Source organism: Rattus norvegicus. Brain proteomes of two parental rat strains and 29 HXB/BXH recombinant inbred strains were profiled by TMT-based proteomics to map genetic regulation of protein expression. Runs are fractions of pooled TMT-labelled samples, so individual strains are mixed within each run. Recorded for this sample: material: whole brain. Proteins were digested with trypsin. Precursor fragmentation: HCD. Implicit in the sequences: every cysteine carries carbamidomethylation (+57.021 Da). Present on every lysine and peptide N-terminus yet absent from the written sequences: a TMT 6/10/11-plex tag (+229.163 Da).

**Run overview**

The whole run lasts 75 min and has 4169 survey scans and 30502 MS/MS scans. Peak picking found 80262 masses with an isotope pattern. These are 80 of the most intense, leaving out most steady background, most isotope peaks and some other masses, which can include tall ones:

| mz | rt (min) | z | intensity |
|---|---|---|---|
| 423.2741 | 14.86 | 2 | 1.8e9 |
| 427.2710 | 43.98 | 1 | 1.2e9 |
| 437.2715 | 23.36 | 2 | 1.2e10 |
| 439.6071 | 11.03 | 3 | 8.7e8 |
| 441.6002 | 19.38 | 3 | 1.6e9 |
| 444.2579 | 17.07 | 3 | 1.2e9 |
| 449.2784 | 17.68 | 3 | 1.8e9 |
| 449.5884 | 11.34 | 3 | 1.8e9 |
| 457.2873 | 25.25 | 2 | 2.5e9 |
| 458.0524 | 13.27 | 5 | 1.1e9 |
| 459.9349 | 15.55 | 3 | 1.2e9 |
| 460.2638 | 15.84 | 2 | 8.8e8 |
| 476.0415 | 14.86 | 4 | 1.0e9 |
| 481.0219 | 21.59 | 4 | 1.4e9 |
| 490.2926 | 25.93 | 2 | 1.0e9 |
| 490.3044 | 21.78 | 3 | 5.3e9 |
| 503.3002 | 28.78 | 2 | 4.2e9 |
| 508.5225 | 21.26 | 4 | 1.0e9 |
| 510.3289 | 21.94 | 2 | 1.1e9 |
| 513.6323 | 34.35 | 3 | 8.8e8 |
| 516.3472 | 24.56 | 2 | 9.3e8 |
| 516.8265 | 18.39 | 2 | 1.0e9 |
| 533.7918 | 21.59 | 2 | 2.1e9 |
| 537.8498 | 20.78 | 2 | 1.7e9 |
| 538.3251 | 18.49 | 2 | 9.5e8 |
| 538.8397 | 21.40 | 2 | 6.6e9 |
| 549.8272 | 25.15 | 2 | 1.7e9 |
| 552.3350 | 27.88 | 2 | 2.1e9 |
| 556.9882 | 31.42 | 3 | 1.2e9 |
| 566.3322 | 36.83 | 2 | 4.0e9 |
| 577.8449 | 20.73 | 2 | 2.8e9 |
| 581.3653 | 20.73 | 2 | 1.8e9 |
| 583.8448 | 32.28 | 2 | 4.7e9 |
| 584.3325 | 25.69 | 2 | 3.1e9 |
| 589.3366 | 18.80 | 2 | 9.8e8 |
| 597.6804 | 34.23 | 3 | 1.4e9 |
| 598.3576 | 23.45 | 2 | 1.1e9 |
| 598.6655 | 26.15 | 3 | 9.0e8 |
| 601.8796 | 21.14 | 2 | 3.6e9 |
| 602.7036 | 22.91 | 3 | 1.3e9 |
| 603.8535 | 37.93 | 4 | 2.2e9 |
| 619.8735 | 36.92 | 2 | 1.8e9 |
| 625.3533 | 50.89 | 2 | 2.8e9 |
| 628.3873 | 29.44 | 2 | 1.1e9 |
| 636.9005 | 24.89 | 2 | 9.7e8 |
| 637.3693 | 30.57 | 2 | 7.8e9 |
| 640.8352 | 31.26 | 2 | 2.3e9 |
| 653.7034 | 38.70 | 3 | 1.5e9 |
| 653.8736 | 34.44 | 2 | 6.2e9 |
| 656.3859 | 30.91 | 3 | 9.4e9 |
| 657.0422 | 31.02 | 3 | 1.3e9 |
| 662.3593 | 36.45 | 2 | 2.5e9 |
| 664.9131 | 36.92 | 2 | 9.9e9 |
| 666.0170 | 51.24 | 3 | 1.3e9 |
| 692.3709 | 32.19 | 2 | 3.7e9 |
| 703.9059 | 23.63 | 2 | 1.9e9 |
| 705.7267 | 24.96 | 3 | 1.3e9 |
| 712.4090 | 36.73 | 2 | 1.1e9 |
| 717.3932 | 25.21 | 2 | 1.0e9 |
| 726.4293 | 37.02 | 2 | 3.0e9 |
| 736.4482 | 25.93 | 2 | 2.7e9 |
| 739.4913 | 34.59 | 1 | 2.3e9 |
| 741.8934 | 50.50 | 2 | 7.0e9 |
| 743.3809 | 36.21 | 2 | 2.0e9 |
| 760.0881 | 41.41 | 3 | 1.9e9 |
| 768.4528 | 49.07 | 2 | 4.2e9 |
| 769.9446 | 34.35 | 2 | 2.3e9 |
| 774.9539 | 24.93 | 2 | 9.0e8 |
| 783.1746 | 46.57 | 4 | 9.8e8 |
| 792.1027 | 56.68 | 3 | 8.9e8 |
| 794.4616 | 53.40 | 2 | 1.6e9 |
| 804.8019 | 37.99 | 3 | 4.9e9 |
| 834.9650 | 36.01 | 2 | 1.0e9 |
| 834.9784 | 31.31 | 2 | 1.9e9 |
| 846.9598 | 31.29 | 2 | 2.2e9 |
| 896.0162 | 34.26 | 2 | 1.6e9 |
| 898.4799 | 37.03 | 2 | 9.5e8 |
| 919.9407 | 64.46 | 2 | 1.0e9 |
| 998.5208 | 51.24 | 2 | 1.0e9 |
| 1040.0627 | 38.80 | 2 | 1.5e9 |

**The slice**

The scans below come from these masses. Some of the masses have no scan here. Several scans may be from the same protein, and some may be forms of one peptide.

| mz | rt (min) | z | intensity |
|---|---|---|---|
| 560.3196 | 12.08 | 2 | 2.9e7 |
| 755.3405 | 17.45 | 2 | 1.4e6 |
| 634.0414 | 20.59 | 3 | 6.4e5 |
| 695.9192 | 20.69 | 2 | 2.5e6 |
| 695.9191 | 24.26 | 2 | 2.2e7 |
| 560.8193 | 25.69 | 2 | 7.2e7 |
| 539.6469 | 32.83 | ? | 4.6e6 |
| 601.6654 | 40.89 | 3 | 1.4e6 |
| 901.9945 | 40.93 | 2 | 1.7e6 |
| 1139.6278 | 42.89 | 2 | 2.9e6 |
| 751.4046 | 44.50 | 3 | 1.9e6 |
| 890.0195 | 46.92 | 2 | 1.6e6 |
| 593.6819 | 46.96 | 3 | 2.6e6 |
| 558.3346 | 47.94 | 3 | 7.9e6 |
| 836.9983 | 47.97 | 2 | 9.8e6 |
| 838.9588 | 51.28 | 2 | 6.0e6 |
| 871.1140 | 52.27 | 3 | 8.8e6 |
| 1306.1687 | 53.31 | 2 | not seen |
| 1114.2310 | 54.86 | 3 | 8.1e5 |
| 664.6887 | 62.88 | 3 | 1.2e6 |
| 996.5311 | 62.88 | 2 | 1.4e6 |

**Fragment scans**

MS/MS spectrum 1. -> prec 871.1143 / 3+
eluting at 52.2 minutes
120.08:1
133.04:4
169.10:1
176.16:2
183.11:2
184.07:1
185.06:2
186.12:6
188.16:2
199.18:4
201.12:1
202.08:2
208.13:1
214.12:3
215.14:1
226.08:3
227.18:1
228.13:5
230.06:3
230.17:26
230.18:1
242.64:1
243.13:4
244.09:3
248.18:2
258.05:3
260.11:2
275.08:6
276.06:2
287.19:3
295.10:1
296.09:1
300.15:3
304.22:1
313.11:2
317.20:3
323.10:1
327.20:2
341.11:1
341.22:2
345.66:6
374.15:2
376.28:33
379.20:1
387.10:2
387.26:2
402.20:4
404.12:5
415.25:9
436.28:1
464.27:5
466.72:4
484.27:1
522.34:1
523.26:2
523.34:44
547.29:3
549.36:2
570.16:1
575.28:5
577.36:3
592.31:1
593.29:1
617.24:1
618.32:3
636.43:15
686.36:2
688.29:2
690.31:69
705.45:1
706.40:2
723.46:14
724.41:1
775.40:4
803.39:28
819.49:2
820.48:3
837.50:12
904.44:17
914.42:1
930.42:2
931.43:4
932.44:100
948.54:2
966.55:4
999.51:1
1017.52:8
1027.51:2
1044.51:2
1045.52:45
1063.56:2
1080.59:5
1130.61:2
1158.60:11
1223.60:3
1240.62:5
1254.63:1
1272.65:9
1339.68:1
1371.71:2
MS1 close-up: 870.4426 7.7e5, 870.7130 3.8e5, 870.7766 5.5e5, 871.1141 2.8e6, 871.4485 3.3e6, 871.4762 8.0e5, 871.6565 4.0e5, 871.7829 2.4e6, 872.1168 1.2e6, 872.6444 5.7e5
Peak annotations:
y1: 376.28
y2: 523.34
y3: 636.43
y4: 723.46
y5: 837.50
y6: 966.55
y7: 1080.59
y8: 1240.62
y9: 1339.68
b1: 287.19
b2: 415.25
b3: 575.28
b4: 690.31
b5: 803.39
b6: 932.44
b7: 1045.52
b8: 1158.60
b9: 1272.65
b10: 1371.71
y4-H2O: 705.45
y5-H2O: 819.49
y5-NH3: 820.48
y6-H2O: 948.54
y7-NH3: 1063.56
y8-NH3: 1223.60
y11-NH3++: 775.40
b6-H2O: 914.42
b7-H2O: 1027.51
b9-H2O: 1254.63
a2: 387.26
a3: 547.29
a6: 904.44
a7: 1017.52
a8: 1130.61
int. SL-H2O: 183.11
int. NS-H2O: 184.07
int. NV-CO: 186.12
int. LI-CO: 199.18
int. SL: 201.12
int. NS: 202.08
int. NV: 214.12
int. LE-CO: 215.14
int. NE-H2O: 226.08
int. LI: 227.18
int. IN: 228.13
int. LE: 243.13
int. NE: 244.09
int. VC: 260.11
int. CN: 275.08
int. CD: 276.06
int. INV: 327.20
int. LIN: 341.22
int. NVC: 374.15
int. QCD: 404.12
F immonium: 120.08
C(cam) immonium: 133.04
whole tag: 230.17
Ranking:
1) GQCDLELINVCNENSLFK (prob. 99%)
From: Clathrin heavy chain 1 (Cltc, P11442)

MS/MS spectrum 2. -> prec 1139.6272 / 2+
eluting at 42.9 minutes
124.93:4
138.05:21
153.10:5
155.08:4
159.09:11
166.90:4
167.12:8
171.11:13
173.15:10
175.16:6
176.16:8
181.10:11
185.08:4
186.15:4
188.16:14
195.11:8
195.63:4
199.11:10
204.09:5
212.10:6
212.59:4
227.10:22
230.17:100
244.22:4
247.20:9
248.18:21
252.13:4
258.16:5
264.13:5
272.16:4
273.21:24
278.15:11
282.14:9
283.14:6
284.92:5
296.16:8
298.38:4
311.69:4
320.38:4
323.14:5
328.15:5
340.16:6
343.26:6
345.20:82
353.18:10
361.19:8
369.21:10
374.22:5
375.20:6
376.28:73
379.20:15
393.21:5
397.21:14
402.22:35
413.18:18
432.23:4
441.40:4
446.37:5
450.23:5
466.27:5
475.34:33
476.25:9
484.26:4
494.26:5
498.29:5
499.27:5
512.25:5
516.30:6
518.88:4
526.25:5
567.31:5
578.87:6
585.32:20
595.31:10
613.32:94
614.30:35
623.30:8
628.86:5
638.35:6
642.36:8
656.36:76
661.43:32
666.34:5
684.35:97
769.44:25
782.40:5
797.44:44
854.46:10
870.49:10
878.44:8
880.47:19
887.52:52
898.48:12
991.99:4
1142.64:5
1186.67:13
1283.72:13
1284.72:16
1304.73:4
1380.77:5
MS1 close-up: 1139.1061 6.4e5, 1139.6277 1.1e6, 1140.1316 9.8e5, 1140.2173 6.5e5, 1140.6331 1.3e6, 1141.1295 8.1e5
Peak annotations:
y1: 376.28
y2: 475.34
y3: 661.43
y5: 887.52
y8: 1186.67
y9: 1283.72
y9++: 642.36
y10: 1380.77
b1: 345.20
b2: 402.22
b3: 499.27
b4: 613.32
b5: 684.35
b6: 797.44
b7: 898.48
y5-NH3: 870.49
y8-NH3++: 585.32
b4-H2O: 595.31
b5-H2O: 666.34
b7-H2O: 880.47
a2: 374.22
a5: 656.36
a6: 769.44
int. GP: 155.08
int. PP-CO: 167.12
int. TP-CO: 171.11
int. TP-H2O: 181.10
int. PP: 195.11
int. TP: 199.11
int. PN: 212.10
int. PE: 227.10
int. TPP-H2O: 278.15
int. PNA: 283.14
int. TPP: 296.16
int. TPE: 328.15
int. GPNA: 340.16
int. TPPP: 393.21
int. PPTT: 397.21
int. PEW: 413.18
int. PPPTT: 494.26
int. PEWV: 512.25
int. PTTPE: 526.25
int. PPTTPE: 623.30
W immonium: 159.09
whole tag: 230.17
y9 13C: 1284.72
Ranking:
1) DGPNALTPPPTTPEWVK (prob. 99%)
From: Sodium/potassium-transporting ATPase subunit alpha-3 (Atp1a3, P06687) (or a close relative)

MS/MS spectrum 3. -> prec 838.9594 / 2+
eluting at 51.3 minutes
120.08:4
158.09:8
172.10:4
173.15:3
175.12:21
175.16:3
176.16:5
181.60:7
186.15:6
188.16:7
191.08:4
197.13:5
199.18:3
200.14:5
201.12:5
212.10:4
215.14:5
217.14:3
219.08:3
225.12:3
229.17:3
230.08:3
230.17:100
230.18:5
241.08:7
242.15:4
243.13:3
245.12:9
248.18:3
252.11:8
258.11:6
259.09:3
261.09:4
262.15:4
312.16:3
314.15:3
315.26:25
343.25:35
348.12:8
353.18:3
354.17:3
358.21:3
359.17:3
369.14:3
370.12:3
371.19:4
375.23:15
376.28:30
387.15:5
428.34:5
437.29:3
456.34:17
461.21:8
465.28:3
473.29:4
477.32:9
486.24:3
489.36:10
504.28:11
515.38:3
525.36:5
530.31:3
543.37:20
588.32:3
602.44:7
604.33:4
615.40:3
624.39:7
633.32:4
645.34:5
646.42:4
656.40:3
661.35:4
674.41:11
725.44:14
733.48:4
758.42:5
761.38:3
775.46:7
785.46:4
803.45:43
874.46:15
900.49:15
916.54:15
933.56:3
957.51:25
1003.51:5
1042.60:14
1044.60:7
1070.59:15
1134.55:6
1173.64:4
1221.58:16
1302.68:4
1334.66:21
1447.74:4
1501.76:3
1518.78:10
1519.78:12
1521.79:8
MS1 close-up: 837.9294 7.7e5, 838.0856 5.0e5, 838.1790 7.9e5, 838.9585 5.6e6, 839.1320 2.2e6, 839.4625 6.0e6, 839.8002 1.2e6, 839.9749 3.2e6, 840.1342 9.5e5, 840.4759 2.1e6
Peak annotations:
y1: 175.12
y2: 262.15
y3: 375.23
y4: 504.28
y5: 633.32
y6: 761.38
y7: 874.46
y8: 1003.51
y9: 1134.55
y10: 1221.58
y11: 1334.66
b1: 343.25
b2: 456.34
b3: 543.37
b4: 674.41
b5: 803.45
b6: 916.54
b7: 1044.60
b8: 1173.64
b9: 1302.68
y1-NH3: 158.09
y2-NH3: 245.12
y3-NH3: 358.21
b3-H2O: 525.36
b4-H2O: 656.40
a1: 315.26
a2: 428.34
a3: 515.38
a4: 646.42
a5: 775.46
int. SM-CO: 191.08
int. LS: 201.12
int. EL-CO: 215.14
int. SM: 219.08
int. EL-H2O: 225.12
int. EE-H2O: 241.08
int. LQ: 242.15
int. EL: 243.13
int. QE: 258.11
int. EE: 259.09
int. ME: 261.09
int. SME: 348.12
int. ELQ-H2O: 353.18
int. QEE-H2O: 369.14
int. ELQ: 371.19
int. QEE: 387.15
int. LSME: 461.21
whole tag: 230.17
Ranking:
1) LLSMELQEELSR (prob. 99%)
From: Canopy 4 homolog (Zebrafish) (Cnpy4, B1WC84)

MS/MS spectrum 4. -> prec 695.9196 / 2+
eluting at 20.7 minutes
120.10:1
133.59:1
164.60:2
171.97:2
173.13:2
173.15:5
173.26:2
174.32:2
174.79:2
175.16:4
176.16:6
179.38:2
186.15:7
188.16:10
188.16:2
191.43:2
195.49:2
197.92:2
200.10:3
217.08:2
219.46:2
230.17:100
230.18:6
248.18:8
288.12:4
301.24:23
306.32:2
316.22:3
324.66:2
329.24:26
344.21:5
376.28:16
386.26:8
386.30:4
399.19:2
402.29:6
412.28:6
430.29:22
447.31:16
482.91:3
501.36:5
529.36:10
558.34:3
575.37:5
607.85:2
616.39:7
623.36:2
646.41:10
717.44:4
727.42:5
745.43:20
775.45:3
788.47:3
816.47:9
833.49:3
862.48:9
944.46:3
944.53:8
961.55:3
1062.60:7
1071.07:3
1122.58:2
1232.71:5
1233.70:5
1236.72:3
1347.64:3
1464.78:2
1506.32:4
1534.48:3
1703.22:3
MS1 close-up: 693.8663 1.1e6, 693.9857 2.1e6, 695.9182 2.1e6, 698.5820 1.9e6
Peak annotations:
y1: 376.28
y2: 447.31
y3: 575.37
y4: 646.41
y5: 775.45
y6: 862.48
y7: 961.55
y8: 1062.60
b1: 329.24
b2: 430.29
b3: 529.36
b4: 616.39
b5: 745.43
b6: 816.47
b7: 944.53
y3-NH3: 558.34
b2-H2O: 412.28
b5-H2O: 727.42
a1: 301.24
a2: 402.29
a3: 501.36
a5: 717.44
a6: 788.47
int. AQ: 200.10
int. SE: 217.08
int. SEA: 288.12
whole tag: 230.17
Ranking:
1) VTVSEAQAK (prob. 99%)
From: Sodium/potassium/calcium exchanger 2 (Slc24a2, O54701)

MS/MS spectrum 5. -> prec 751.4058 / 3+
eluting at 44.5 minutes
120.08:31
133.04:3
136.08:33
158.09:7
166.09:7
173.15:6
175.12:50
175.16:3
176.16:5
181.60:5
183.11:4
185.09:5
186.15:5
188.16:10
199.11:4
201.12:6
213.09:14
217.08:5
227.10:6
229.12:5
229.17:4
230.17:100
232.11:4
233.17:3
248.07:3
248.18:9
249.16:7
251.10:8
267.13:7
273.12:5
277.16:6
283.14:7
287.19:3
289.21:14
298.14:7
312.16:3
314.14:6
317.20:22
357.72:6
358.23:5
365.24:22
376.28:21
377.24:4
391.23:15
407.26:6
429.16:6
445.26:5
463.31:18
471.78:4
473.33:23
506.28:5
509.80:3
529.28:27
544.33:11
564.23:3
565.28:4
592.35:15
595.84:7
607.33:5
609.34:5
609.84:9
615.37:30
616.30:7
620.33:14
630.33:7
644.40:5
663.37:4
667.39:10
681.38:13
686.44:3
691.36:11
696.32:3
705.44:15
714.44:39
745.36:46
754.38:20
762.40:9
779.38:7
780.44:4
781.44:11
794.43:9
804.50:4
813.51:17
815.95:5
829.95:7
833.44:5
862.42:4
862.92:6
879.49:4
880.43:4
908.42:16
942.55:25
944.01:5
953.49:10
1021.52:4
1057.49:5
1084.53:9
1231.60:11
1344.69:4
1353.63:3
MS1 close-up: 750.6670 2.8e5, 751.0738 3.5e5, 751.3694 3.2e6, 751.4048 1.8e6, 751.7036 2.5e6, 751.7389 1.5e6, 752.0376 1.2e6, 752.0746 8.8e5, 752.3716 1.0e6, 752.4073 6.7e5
Peak annotations:
y1: 376.28
y2: 463.31
y3: 592.35
y4: 705.44
y5: 804.50
b1: 358.23
b2: 445.26
b3: 544.33
b4: 615.37
b5: 714.44
b6: 813.51
b7: 942.55
a5: 686.44
C(cam) immonium: 133.04
whole tag: 230.17
Ranking:
1) QSVAVVEVSCCVIESK (prob. 99%)
From: Ribonuclease P/MRP subunit p14 (Rpp14, A0A8I6A0M8)

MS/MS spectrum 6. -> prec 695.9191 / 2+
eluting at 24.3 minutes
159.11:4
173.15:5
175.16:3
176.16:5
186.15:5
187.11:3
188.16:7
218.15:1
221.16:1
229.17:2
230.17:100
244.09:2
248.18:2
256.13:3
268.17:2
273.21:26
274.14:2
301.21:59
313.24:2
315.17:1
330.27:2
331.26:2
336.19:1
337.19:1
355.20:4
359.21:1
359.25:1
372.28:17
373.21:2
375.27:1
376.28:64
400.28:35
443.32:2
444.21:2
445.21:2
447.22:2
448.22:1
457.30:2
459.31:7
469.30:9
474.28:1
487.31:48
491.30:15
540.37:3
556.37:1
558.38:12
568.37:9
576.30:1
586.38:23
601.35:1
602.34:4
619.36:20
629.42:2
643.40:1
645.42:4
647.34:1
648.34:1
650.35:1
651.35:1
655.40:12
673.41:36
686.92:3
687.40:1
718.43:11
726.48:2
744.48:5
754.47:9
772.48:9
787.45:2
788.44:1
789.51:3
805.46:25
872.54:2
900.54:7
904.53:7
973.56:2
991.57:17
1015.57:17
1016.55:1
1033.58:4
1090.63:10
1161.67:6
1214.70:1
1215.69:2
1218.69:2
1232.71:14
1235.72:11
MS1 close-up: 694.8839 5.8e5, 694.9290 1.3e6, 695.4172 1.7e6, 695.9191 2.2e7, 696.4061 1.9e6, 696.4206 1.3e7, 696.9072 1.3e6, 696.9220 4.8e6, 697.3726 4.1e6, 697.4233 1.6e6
Peak annotations:
y1: 376.28
y2: 491.30
y3: 619.36
y4: 718.43
y5: 805.46
y6: 904.53
y7: 991.57
y8: 1090.63
b1: 301.21
b2: 400.28
b3: 487.31
b4: 586.38
b5: 673.41
b6: 772.48
b7: 900.54
b8: 1015.57
y1-NH3: 359.25
y2-NH3: 474.28
y3-H2O: 601.35
y3-NH3: 602.34
y5-H2O: 787.45
y5-NH3: 788.44
y7-H2O: 973.56
b3-H2O: 469.30
b4-H2O: 568.37
b5-H2O: 655.40
b6-H2O: 754.47
a1: 273.21
a2: 372.28
a3: 459.31
a4: 558.38
a5: 645.42
a6: 744.48
a7: 872.54
parent-H2O++: 686.92
parent-NH3++: 687.40
int. VS-CO: 159.11
int. VS: 187.11
int. QD: 244.09
int. SVS-H2O: 256.13
int. SVS: 274.14
int. SVQ: 315.17
int. VSVS: 373.21
whole tag: 230.17
Ranking:
1) AVSVSVQDK (prob. 99%)
From: RGD1562502 protein (RGD1562502, B2RYV5)

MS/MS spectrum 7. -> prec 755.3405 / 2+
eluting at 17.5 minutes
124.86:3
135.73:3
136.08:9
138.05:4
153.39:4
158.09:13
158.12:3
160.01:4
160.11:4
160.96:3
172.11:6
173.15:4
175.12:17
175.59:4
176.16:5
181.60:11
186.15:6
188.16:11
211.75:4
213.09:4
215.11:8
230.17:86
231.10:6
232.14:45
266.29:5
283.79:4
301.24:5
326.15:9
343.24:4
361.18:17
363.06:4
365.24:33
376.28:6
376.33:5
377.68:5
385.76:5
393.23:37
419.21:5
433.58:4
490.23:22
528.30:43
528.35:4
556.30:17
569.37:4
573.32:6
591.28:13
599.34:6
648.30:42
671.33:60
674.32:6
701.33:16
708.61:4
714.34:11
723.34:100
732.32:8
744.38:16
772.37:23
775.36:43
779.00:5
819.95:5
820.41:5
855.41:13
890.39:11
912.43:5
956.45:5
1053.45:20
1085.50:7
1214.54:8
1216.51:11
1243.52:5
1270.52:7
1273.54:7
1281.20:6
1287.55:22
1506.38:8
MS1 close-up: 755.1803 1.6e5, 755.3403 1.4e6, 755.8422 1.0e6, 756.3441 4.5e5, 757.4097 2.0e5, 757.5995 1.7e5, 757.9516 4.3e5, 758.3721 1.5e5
Peak annotations:
y1: 175.12
y2: 232.14
y3: 361.18
y4: 490.23
y5: 591.28
b1: 393.23
b2: 556.30
b3: 671.33
b4: 772.37
y1-NH3: 158.09
y2-NH3: 215.11
y6-CH4SO: 674.32
y7-CH4SO: 775.36
y8-CH4SO: 890.39
y9-CH4SO: 1053.45
b5-CH4SO: 855.41
b6-CH4SO: 956.45
b7-CH4SO: 1085.50
b8-CH4SO: 1214.54
a1: 365.24
a2: 528.30
a4: 744.38
parent-CH4SO++: 723.34
Y immonium: 136.08
whole tag: 230.17
Ranking:
1) YYDTM(ox)TEEGR (prob. 99%)
From: Sodium/potassium/calcium exchanger 2 (Slc24a2, O54701)

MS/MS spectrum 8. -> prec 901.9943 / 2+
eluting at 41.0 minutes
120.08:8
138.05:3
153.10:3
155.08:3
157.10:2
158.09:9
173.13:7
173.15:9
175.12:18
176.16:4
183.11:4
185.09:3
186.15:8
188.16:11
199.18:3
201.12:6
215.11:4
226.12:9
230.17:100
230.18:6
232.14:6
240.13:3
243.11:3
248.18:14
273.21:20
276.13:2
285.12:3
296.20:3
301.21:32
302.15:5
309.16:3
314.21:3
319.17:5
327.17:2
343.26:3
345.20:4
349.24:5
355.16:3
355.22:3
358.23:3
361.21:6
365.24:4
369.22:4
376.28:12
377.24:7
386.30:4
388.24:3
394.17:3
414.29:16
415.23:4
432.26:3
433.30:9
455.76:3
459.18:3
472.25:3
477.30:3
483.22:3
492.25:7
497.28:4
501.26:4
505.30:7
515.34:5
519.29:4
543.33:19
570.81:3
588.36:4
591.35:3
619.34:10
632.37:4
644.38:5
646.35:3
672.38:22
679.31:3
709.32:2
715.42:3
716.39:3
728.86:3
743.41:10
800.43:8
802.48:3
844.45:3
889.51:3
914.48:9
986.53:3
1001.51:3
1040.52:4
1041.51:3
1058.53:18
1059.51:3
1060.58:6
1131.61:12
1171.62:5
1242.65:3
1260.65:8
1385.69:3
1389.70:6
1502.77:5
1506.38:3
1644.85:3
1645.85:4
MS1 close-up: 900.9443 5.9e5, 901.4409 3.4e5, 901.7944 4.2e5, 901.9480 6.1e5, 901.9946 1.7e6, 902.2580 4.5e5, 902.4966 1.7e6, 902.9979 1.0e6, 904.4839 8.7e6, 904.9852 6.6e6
Peak annotations:
y1: 175.12
y2: 232.14
y3: 319.17
y4: 432.26
y5: 519.29
y6: 632.37
y8: 802.48
y9: 889.51
y11: 1060.58
y12: 1131.61
y13: 1260.65
y14: 1389.70
y15: 1502.77
b1: 301.21
b2: 414.29
b3: 543.33
b4: 672.38
b5: 743.41
b6: 800.43
b7: 914.48
b8: 1001.51
b9: 1058.53
b10: 1171.62
y1-NH3: 158.09
y2-NH3: 215.11
y3-NH3: 302.15
y4-NH3: 415.23
y10-NH3: 986.53
y13-H2O: 1242.65
b9-H2O: 1040.52
b9-NH3: 1041.51
a1: 273.21
a2: 386.30
a3: 515.34
a4: 644.38
a5: 715.42
int. LS-CO: 173.13
int. LS-H2O: 183.11
int. LS: 201.12
int. AGN: 243.11
int. ILS-H2O: 296.20
int. ILS: 314.21
whole tag: 230.17
Ranking:
1) ALEEAGNSGILSLSGR (prob. 99%)
From: Leucine rich repeats and calponin homology domain containing 2 (Lrch2, A0ABK0LZI9)

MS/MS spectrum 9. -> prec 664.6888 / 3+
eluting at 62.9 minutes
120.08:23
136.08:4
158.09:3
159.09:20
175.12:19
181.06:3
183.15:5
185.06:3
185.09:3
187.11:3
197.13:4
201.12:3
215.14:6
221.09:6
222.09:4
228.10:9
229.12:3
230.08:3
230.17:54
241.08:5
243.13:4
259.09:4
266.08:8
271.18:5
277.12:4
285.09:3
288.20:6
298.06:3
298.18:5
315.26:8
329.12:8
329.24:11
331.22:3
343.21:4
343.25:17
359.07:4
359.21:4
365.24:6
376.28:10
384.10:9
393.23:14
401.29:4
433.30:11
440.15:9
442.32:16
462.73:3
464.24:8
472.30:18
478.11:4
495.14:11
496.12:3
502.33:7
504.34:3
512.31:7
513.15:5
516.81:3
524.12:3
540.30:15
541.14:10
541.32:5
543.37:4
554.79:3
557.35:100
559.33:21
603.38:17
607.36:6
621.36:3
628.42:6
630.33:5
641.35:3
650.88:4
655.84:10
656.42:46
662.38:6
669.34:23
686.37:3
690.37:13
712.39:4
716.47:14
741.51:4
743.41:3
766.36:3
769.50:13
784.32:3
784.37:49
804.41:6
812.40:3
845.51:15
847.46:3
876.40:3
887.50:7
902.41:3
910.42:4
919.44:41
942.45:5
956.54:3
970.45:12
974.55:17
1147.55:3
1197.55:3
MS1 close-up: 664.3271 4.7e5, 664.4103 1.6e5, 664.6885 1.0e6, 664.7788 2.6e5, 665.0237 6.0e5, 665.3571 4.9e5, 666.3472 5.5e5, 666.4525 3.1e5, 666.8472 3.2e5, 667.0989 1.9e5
Peak annotations:
y1: 175.12
y2: 288.20
y3: 401.29
y4: 502.33
y5: 603.38
y6: 716.47
y7: 845.51
y8: 974.55
b1: 343.25
b2: 472.30
b3: 559.33
b4: 690.37
b5: 804.41
b6: 919.44
b8: 1147.55
y1-NH3: 158.09
y2-NH3: 271.18
y8-H2O: 956.54
b3-H2O: 541.32
b6-NH3: 902.41
a1: 315.26
a4: 662.38
whole tag: 230.17
Ranking:
1) LESMNDVEELTTLLR (prob. 99%)
From: RCG35999, isoform CRA_b (Smtn, A6IKC2)

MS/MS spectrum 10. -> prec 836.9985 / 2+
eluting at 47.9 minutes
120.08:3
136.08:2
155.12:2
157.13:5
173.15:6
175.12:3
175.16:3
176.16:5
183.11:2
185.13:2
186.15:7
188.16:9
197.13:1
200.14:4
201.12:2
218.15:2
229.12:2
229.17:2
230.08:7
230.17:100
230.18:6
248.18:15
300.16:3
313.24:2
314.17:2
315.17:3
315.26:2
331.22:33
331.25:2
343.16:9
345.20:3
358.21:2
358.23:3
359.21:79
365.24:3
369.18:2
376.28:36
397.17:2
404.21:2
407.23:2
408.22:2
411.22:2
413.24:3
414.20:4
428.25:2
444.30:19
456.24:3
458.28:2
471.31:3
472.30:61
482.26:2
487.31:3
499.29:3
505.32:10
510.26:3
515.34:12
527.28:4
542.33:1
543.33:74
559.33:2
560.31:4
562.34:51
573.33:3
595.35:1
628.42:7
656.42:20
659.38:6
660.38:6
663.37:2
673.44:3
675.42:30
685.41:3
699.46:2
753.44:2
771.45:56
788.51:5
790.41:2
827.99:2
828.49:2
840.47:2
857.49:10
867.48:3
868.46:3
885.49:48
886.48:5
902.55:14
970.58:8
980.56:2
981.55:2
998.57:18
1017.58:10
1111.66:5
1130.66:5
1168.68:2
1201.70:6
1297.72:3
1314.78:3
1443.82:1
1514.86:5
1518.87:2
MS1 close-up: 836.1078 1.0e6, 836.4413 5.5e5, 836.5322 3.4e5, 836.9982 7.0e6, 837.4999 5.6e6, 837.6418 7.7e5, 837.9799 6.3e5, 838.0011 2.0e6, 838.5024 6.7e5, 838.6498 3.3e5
Peak annotations:
y1: 376.28
y2: 505.32
y3: 562.34
y4: 675.42
y5: 788.51
y6: 902.55
y7: 1017.58
y8: 1130.66
y9: 1201.70
y10: 1314.78
b1: 359.21
b2: 472.30
b3: 543.33
b4: 656.42
b5: 771.45
b6: 885.49
b7: 998.57
b8: 1111.66
b9: 1168.68
b10: 1297.72
y2-H2O: 487.31
b5-H2O: 753.44
b6-H2O: 867.48
b6-NH3: 868.46
b7-H2O: 980.56
b7-NH3: 981.55
a1: 331.22
a2: 444.30
a3: 515.34
a4: 628.42
a6: 857.49
a7: 970.58
parent-H2O++: 827.99
parent-NH3++: 828.49
int. LA-CO: 157.13
int. LA: 185.13
int. ID-CO: 201.12
int. ID: 229.12
int. DN: 230.08
int. AID: 300.16
int. IDN: 343.16
int. LAID: 413.24
int. AIDN: 414.20
int. IDNI: 456.24
whole tag: 230.17
Ranking:
1) ELAIDNIIGEK (prob. 99%)
From: GRAM domain containing 1B (Gramd1b, A0ABK0LIC7)

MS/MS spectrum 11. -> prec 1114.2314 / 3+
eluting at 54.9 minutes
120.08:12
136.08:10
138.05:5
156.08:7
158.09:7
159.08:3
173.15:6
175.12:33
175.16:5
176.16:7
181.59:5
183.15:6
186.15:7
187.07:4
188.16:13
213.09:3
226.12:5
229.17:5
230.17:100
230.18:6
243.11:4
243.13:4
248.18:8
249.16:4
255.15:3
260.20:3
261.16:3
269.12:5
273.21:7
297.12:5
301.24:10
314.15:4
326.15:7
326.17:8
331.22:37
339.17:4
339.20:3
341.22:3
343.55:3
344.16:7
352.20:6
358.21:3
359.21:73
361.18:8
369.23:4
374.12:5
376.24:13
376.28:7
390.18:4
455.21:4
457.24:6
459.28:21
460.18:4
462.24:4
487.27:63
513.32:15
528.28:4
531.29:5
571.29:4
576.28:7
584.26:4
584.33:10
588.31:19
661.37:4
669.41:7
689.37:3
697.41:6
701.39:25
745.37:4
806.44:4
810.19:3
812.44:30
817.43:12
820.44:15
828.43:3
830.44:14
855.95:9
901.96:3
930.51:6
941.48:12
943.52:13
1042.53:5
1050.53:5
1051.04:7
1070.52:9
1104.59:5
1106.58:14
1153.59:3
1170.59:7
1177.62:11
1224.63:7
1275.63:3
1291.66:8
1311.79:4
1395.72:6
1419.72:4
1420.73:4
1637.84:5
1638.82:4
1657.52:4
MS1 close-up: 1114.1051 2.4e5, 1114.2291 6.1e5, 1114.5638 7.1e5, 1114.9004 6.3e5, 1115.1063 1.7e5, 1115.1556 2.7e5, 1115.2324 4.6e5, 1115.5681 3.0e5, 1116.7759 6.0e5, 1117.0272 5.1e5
Peak annotations:
y1: 175.12
y3: 361.18
y5: 531.29
y6: 588.31
y7: 701.39
y8: 830.44
y9: 943.52
y10: 1106.58
y11: 1177.62
y12: 1291.66
y13: 1419.72
y15: 1637.84
b1: 359.21
b2: 487.27
b3: 584.33
b4: 697.41
b5: 812.44
b6: 941.48
b7: 1070.52
y1-NH3: 158.09
y3-NH3: 344.16
y4-NH3: 457.24
y6-NH3: 571.29
a1: 331.22
a2: 459.28
a4: 669.41
a7: 1042.53
int. GE-CO: 159.08
int. GE: 187.07
int. QP: 226.12
int. QN: 243.11
int. LE: 243.13
int. QNA: 314.15
int. PLD: 326.17
int. QPL: 339.20
int. LGGL: 341.22
int. DEE: 374.12
int. FQN: 390.18
int. PLDE: 455.21
int. NAYL: 462.24
int. PLDEE: 584.26
F immonium: 120.08
Y immonium: 136.08
whole tag: 230.17
y13 13C: 1420.73
Ranking:
1) EQPLDEEM(ox)KEAFQNAYLELGGLGER (prob. 99%)
From: Sodium/potassium-transporting ATPase subunit alpha-3 (Atp1a3, P06687)

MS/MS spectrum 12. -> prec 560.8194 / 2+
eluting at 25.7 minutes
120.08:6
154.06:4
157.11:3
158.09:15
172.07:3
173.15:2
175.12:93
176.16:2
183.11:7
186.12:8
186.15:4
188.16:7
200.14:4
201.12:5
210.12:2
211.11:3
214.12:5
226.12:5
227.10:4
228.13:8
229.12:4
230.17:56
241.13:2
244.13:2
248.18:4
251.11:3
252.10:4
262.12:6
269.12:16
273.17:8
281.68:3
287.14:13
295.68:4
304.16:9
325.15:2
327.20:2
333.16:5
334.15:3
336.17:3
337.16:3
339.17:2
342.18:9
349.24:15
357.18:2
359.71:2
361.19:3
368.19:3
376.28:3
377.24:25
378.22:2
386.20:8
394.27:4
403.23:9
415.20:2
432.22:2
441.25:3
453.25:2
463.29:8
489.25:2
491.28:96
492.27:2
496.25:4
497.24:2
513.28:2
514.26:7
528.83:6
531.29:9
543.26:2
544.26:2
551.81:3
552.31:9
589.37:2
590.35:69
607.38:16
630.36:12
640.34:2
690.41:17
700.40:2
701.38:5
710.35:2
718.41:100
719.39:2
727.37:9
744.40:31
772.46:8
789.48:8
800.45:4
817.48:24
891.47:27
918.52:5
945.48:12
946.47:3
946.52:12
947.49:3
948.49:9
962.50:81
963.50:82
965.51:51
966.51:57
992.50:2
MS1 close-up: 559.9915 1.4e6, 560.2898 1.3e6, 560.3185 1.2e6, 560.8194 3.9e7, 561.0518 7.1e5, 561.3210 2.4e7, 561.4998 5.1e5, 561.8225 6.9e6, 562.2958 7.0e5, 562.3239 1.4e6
Peak annotations:
y1: 175.12
y2: 304.16
y3: 403.23
y4: 531.29
y5: 630.36
y6: 744.40
b1: 377.24
b2: 491.28
b3: 590.35
b4: 718.41
b5: 817.48
b6: 946.52
y1-H2O: 157.11
y1-NH3: 158.09
y2-NH3: 287.14
y3-NH3: 386.20
y4-H2O: 513.28
y4-NH3: 514.26
y6-NH3: 727.37
b4-H2O: 700.40
b4-NH3: 701.38
b5-NH3: 800.45
a1: 349.24
a2: 463.29
a4: 690.41
a5: 789.48
a6: 918.52
parent-H2O++: 551.81
parent-NH3++: 552.31
int. NV-CO: 186.12
int. VQ-CO: 200.14
int. VE-CO: 201.12
int. VE-H2O: 211.11
int. NV: 214.12
int. VQ: 228.13
int. VE: 229.12
int. VQV: 327.20
int. QVE-H2O: 339.17
int. NVQ: 342.18
int. QVE: 357.18
int. NVQV: 441.25
F immonium: 120.08
whole tag: 230.17
Ranking:
1) FNVQVER (prob. 99%)
From: Sodium/potassium/calcium exchanger 2 (Slc24a2, O54701)

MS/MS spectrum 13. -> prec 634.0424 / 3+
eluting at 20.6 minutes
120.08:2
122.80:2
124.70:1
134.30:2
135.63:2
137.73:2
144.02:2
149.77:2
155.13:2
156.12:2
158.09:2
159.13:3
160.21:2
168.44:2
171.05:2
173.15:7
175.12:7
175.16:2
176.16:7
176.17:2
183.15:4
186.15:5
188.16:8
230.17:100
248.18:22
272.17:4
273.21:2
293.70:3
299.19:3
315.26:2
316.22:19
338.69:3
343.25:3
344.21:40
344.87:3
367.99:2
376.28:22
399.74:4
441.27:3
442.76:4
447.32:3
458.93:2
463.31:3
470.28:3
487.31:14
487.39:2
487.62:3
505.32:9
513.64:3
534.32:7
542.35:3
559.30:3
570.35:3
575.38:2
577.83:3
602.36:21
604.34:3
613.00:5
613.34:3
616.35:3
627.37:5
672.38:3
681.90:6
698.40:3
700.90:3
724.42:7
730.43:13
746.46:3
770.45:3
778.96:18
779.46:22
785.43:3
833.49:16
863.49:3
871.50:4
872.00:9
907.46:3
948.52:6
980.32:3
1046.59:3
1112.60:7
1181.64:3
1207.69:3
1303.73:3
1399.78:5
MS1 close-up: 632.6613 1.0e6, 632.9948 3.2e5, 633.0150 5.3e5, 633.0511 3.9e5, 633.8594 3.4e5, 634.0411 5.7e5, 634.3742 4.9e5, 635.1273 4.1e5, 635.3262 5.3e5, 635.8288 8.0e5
Peak annotations:
y1: 376.28
y2: 505.32
y4: 746.46
y5: 833.49
y6: 948.52
y8++: 681.90
y9++: 730.43
y10++: 778.96
b1: 344.21
b2: 441.27
b6++: 534.32
b7++: 577.83
b9++: 698.40
y2-H2O: 487.31
y3-NH3: 616.35
a1: 316.22
int. PGKD: 627.37
int. PPGKD: 724.42
whole tag: 230.17
y10++ 13C: 779.46
Ranking:
1) NPPGKDSLQEK (prob. 99%)
From: Cell cycle control protein 50A (Tmem30a, Q6AY41)

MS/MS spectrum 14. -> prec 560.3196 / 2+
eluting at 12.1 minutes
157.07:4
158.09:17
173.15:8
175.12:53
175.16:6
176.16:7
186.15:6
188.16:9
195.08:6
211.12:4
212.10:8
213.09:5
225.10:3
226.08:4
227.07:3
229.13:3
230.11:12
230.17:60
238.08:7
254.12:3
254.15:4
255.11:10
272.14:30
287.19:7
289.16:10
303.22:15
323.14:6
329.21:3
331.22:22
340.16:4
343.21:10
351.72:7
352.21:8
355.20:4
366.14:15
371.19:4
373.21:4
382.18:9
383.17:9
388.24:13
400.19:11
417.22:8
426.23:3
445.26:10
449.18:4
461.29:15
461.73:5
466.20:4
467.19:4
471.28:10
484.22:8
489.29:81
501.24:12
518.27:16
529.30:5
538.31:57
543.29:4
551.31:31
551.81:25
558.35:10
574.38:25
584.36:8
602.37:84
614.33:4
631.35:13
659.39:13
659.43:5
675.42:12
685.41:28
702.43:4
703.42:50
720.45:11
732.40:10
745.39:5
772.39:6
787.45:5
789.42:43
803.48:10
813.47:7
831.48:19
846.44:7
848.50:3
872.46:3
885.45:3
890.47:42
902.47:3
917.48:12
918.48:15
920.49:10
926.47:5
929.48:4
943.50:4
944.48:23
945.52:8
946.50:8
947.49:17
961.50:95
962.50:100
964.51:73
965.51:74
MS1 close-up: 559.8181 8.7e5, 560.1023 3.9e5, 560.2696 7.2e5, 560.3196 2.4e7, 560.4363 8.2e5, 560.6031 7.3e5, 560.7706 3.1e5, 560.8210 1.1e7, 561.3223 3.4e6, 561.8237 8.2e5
Peak annotations:
y1: 175.12
y2: 289.16
y3: 417.22
y4: 518.27
y5: 631.35
y6: 732.40
y7: 789.42
b1: 331.22
b2: 388.24
b3: 489.29
b4: 602.37
b5: 703.42
b6: 831.48
b7: 945.52
y1-NH3: 158.09
y2-NH3: 272.14
y3-NH3: 400.19
y4-NH3: 501.24
y5-NH3: 614.33
y7-NH3: 772.39
b3-H2O: 471.28
b4-H2O: 584.36
b5-H2O: 685.41
b6-H2O: 813.47
a1: 303.22
a3: 461.29
a4: 574.38
a5: 675.42
a6: 803.48
parent-H2O++: 551.31
parent-NH3++: 551.81
int. TQ-H2O: 212.10
int. TQ: 230.11
int. GTLT: 373.21
whole tag: 230.17
Ranking:
1) TGTLTQNR (prob. 99%)
From: Sodium/potassium-transporting ATPase subunit alpha-3 (Atp1a3, P06687) (or a close relative)

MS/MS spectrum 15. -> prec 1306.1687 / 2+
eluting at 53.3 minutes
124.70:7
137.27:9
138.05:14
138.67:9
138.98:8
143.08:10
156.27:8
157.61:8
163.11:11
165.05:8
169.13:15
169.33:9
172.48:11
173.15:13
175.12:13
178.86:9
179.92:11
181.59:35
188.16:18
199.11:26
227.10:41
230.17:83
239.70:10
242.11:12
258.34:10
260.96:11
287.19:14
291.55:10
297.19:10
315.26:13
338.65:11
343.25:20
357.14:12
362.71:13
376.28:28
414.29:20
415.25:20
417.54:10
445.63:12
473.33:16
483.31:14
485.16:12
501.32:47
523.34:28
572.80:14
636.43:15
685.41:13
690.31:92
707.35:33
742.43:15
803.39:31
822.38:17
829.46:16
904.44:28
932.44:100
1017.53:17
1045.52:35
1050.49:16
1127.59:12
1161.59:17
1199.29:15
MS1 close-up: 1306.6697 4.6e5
Same neutral mass as scan 1, at another charge. Recurring here: scan 1's b2, b4, b5, b6, b7, y1, y2 and y3.
Peak annotations:
y1: 376.28
y2: 523.34
y3: 636.43
b1: 287.19
b2: 415.25
b4: 690.31
b5: 803.39
b6: 932.44
b7: 1045.52
a6: 904.44
a7: 1017.53
whole tag: 230.17
Ranking:
1) GQCDLELINVCNENSLFK (prob. 99%)
From: Clathrin heavy chain 1 (Cltc, P11442)

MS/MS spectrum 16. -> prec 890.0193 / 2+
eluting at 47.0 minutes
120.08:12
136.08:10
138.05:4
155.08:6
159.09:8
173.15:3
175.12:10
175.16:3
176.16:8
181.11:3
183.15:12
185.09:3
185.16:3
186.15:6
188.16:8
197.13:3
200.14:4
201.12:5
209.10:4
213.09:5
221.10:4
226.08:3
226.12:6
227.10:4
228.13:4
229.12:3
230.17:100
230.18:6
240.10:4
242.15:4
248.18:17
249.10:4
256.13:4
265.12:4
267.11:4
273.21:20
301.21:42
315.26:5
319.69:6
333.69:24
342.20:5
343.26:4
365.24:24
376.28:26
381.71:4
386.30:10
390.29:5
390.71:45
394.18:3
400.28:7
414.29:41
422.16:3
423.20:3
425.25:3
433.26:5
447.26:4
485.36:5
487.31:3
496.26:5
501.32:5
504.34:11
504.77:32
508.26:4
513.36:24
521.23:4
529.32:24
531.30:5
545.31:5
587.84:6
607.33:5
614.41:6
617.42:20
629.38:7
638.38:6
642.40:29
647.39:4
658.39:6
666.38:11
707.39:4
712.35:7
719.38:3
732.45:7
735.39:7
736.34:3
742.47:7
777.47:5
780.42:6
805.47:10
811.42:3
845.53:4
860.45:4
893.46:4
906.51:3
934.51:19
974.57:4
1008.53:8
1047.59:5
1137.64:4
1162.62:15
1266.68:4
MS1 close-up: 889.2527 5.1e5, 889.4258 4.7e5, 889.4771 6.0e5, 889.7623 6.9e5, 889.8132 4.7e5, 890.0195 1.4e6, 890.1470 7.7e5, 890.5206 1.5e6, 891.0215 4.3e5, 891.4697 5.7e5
Peak annotations:
y1: 376.28
y2: 504.34
y3: 617.42
y4: 732.45
y5: 845.53
y6: 974.57
y7: 1137.64
y8: 1266.68
b1: 301.21
b2: 414.29
b3: 513.36
b4: 642.40
b5: 805.47
b6: 934.51
b7: 1047.59
b8: 1162.62
y2-NH3: 487.31
a1: 273.21
a2: 386.30
a3: 485.36
a4: 614.41
a5: 777.47
a6: 906.51
int. LVE: 342.20
int. EYE: 422.16
int. VEYE: 521.23
Y immonium: 136.08
whole tag: 230.17
Ranking:
1) ALVEYEIDLQK (prob. 99%)
From: Poly [ADP-ribose] polymerase 1 (Parp1, P27008)

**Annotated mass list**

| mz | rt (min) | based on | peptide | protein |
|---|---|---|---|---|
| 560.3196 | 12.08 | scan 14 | TGTLTQNR | Atp1a3 (or a close relative) |
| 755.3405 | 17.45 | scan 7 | YYDTM(ox)TEEGR | Slc24a2 |
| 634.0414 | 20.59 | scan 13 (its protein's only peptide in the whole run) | NPPGKDSLQEK | Tmem30a (rests on one peptide) |
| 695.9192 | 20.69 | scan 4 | VTVSEAQAK | Slc24a2 |
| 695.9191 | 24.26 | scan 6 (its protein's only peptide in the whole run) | AVSVSVQDK | RGD1562502 protein (B2RYV5) (rests on one peptide) |
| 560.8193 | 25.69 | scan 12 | FNVQVER | Slc24a2 |
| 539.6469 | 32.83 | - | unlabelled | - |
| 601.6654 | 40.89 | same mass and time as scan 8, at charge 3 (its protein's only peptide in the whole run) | ALEEAGNSGILSLSGR | Lrch2 (rests on one peptide) |
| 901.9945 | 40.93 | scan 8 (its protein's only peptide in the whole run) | ALEEAGNSGILSLSGR | Lrch2 (rests on one peptide) |
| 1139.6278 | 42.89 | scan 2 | DGPNALTPPPTTPEWVK | Atp1a3 (or a close relative) |
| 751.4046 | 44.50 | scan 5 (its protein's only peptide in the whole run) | QSVAVVEVSCCVIESK | Rpp14 (rests on one peptide) |
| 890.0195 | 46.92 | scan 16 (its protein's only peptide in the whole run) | ALVEYEIDLQK | Parp1 (rests on one peptide) |
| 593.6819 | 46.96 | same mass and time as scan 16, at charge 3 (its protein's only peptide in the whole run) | ALVEYEIDLQK | Parp1 (rests on one peptide) |
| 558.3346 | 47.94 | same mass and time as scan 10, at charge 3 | ELAIDNIIGEK | Gramd1b |
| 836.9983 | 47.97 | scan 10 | ELAIDNIIGEK | Gramd1b |
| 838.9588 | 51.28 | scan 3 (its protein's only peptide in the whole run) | LLSMELQEELSR | Cnpy4 (rests on one peptide) |
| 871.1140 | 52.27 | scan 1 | GQCDLELINVCNENSLFK | Cltc |
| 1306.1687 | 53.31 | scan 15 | GQCDLELINVCNENSLFK | Cltc |
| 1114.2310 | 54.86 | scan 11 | EQPLDEEM(ox)KEAFQNAYLELGGLGER | Atp1a3 |
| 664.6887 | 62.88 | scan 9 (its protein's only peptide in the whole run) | LESMNDVEELTTLLR | Smtn (rests on one peptide) |
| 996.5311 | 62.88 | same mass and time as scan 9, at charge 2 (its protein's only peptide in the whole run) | LESMNDVEELTTLLR | Smtn (rests on one peptide) |

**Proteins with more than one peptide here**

- Scans 2, 11 and 14: 3 peptides of Sodium/potassium-transporting ATPase subunit alpha-3 (Atp1a3, P06687). These scans cover residues 65-81, 368-375 and 517-541 of its 1013 residues. 2 of the peptides could also come from a close relative.
- Scans 4, 7 and 12: 3 peptides of Sodium/potassium/calcium exchanger 2 (Slc24a2, O54701). These scans cover residues 283-289, 303-311 and 370-379 of its 670 residues.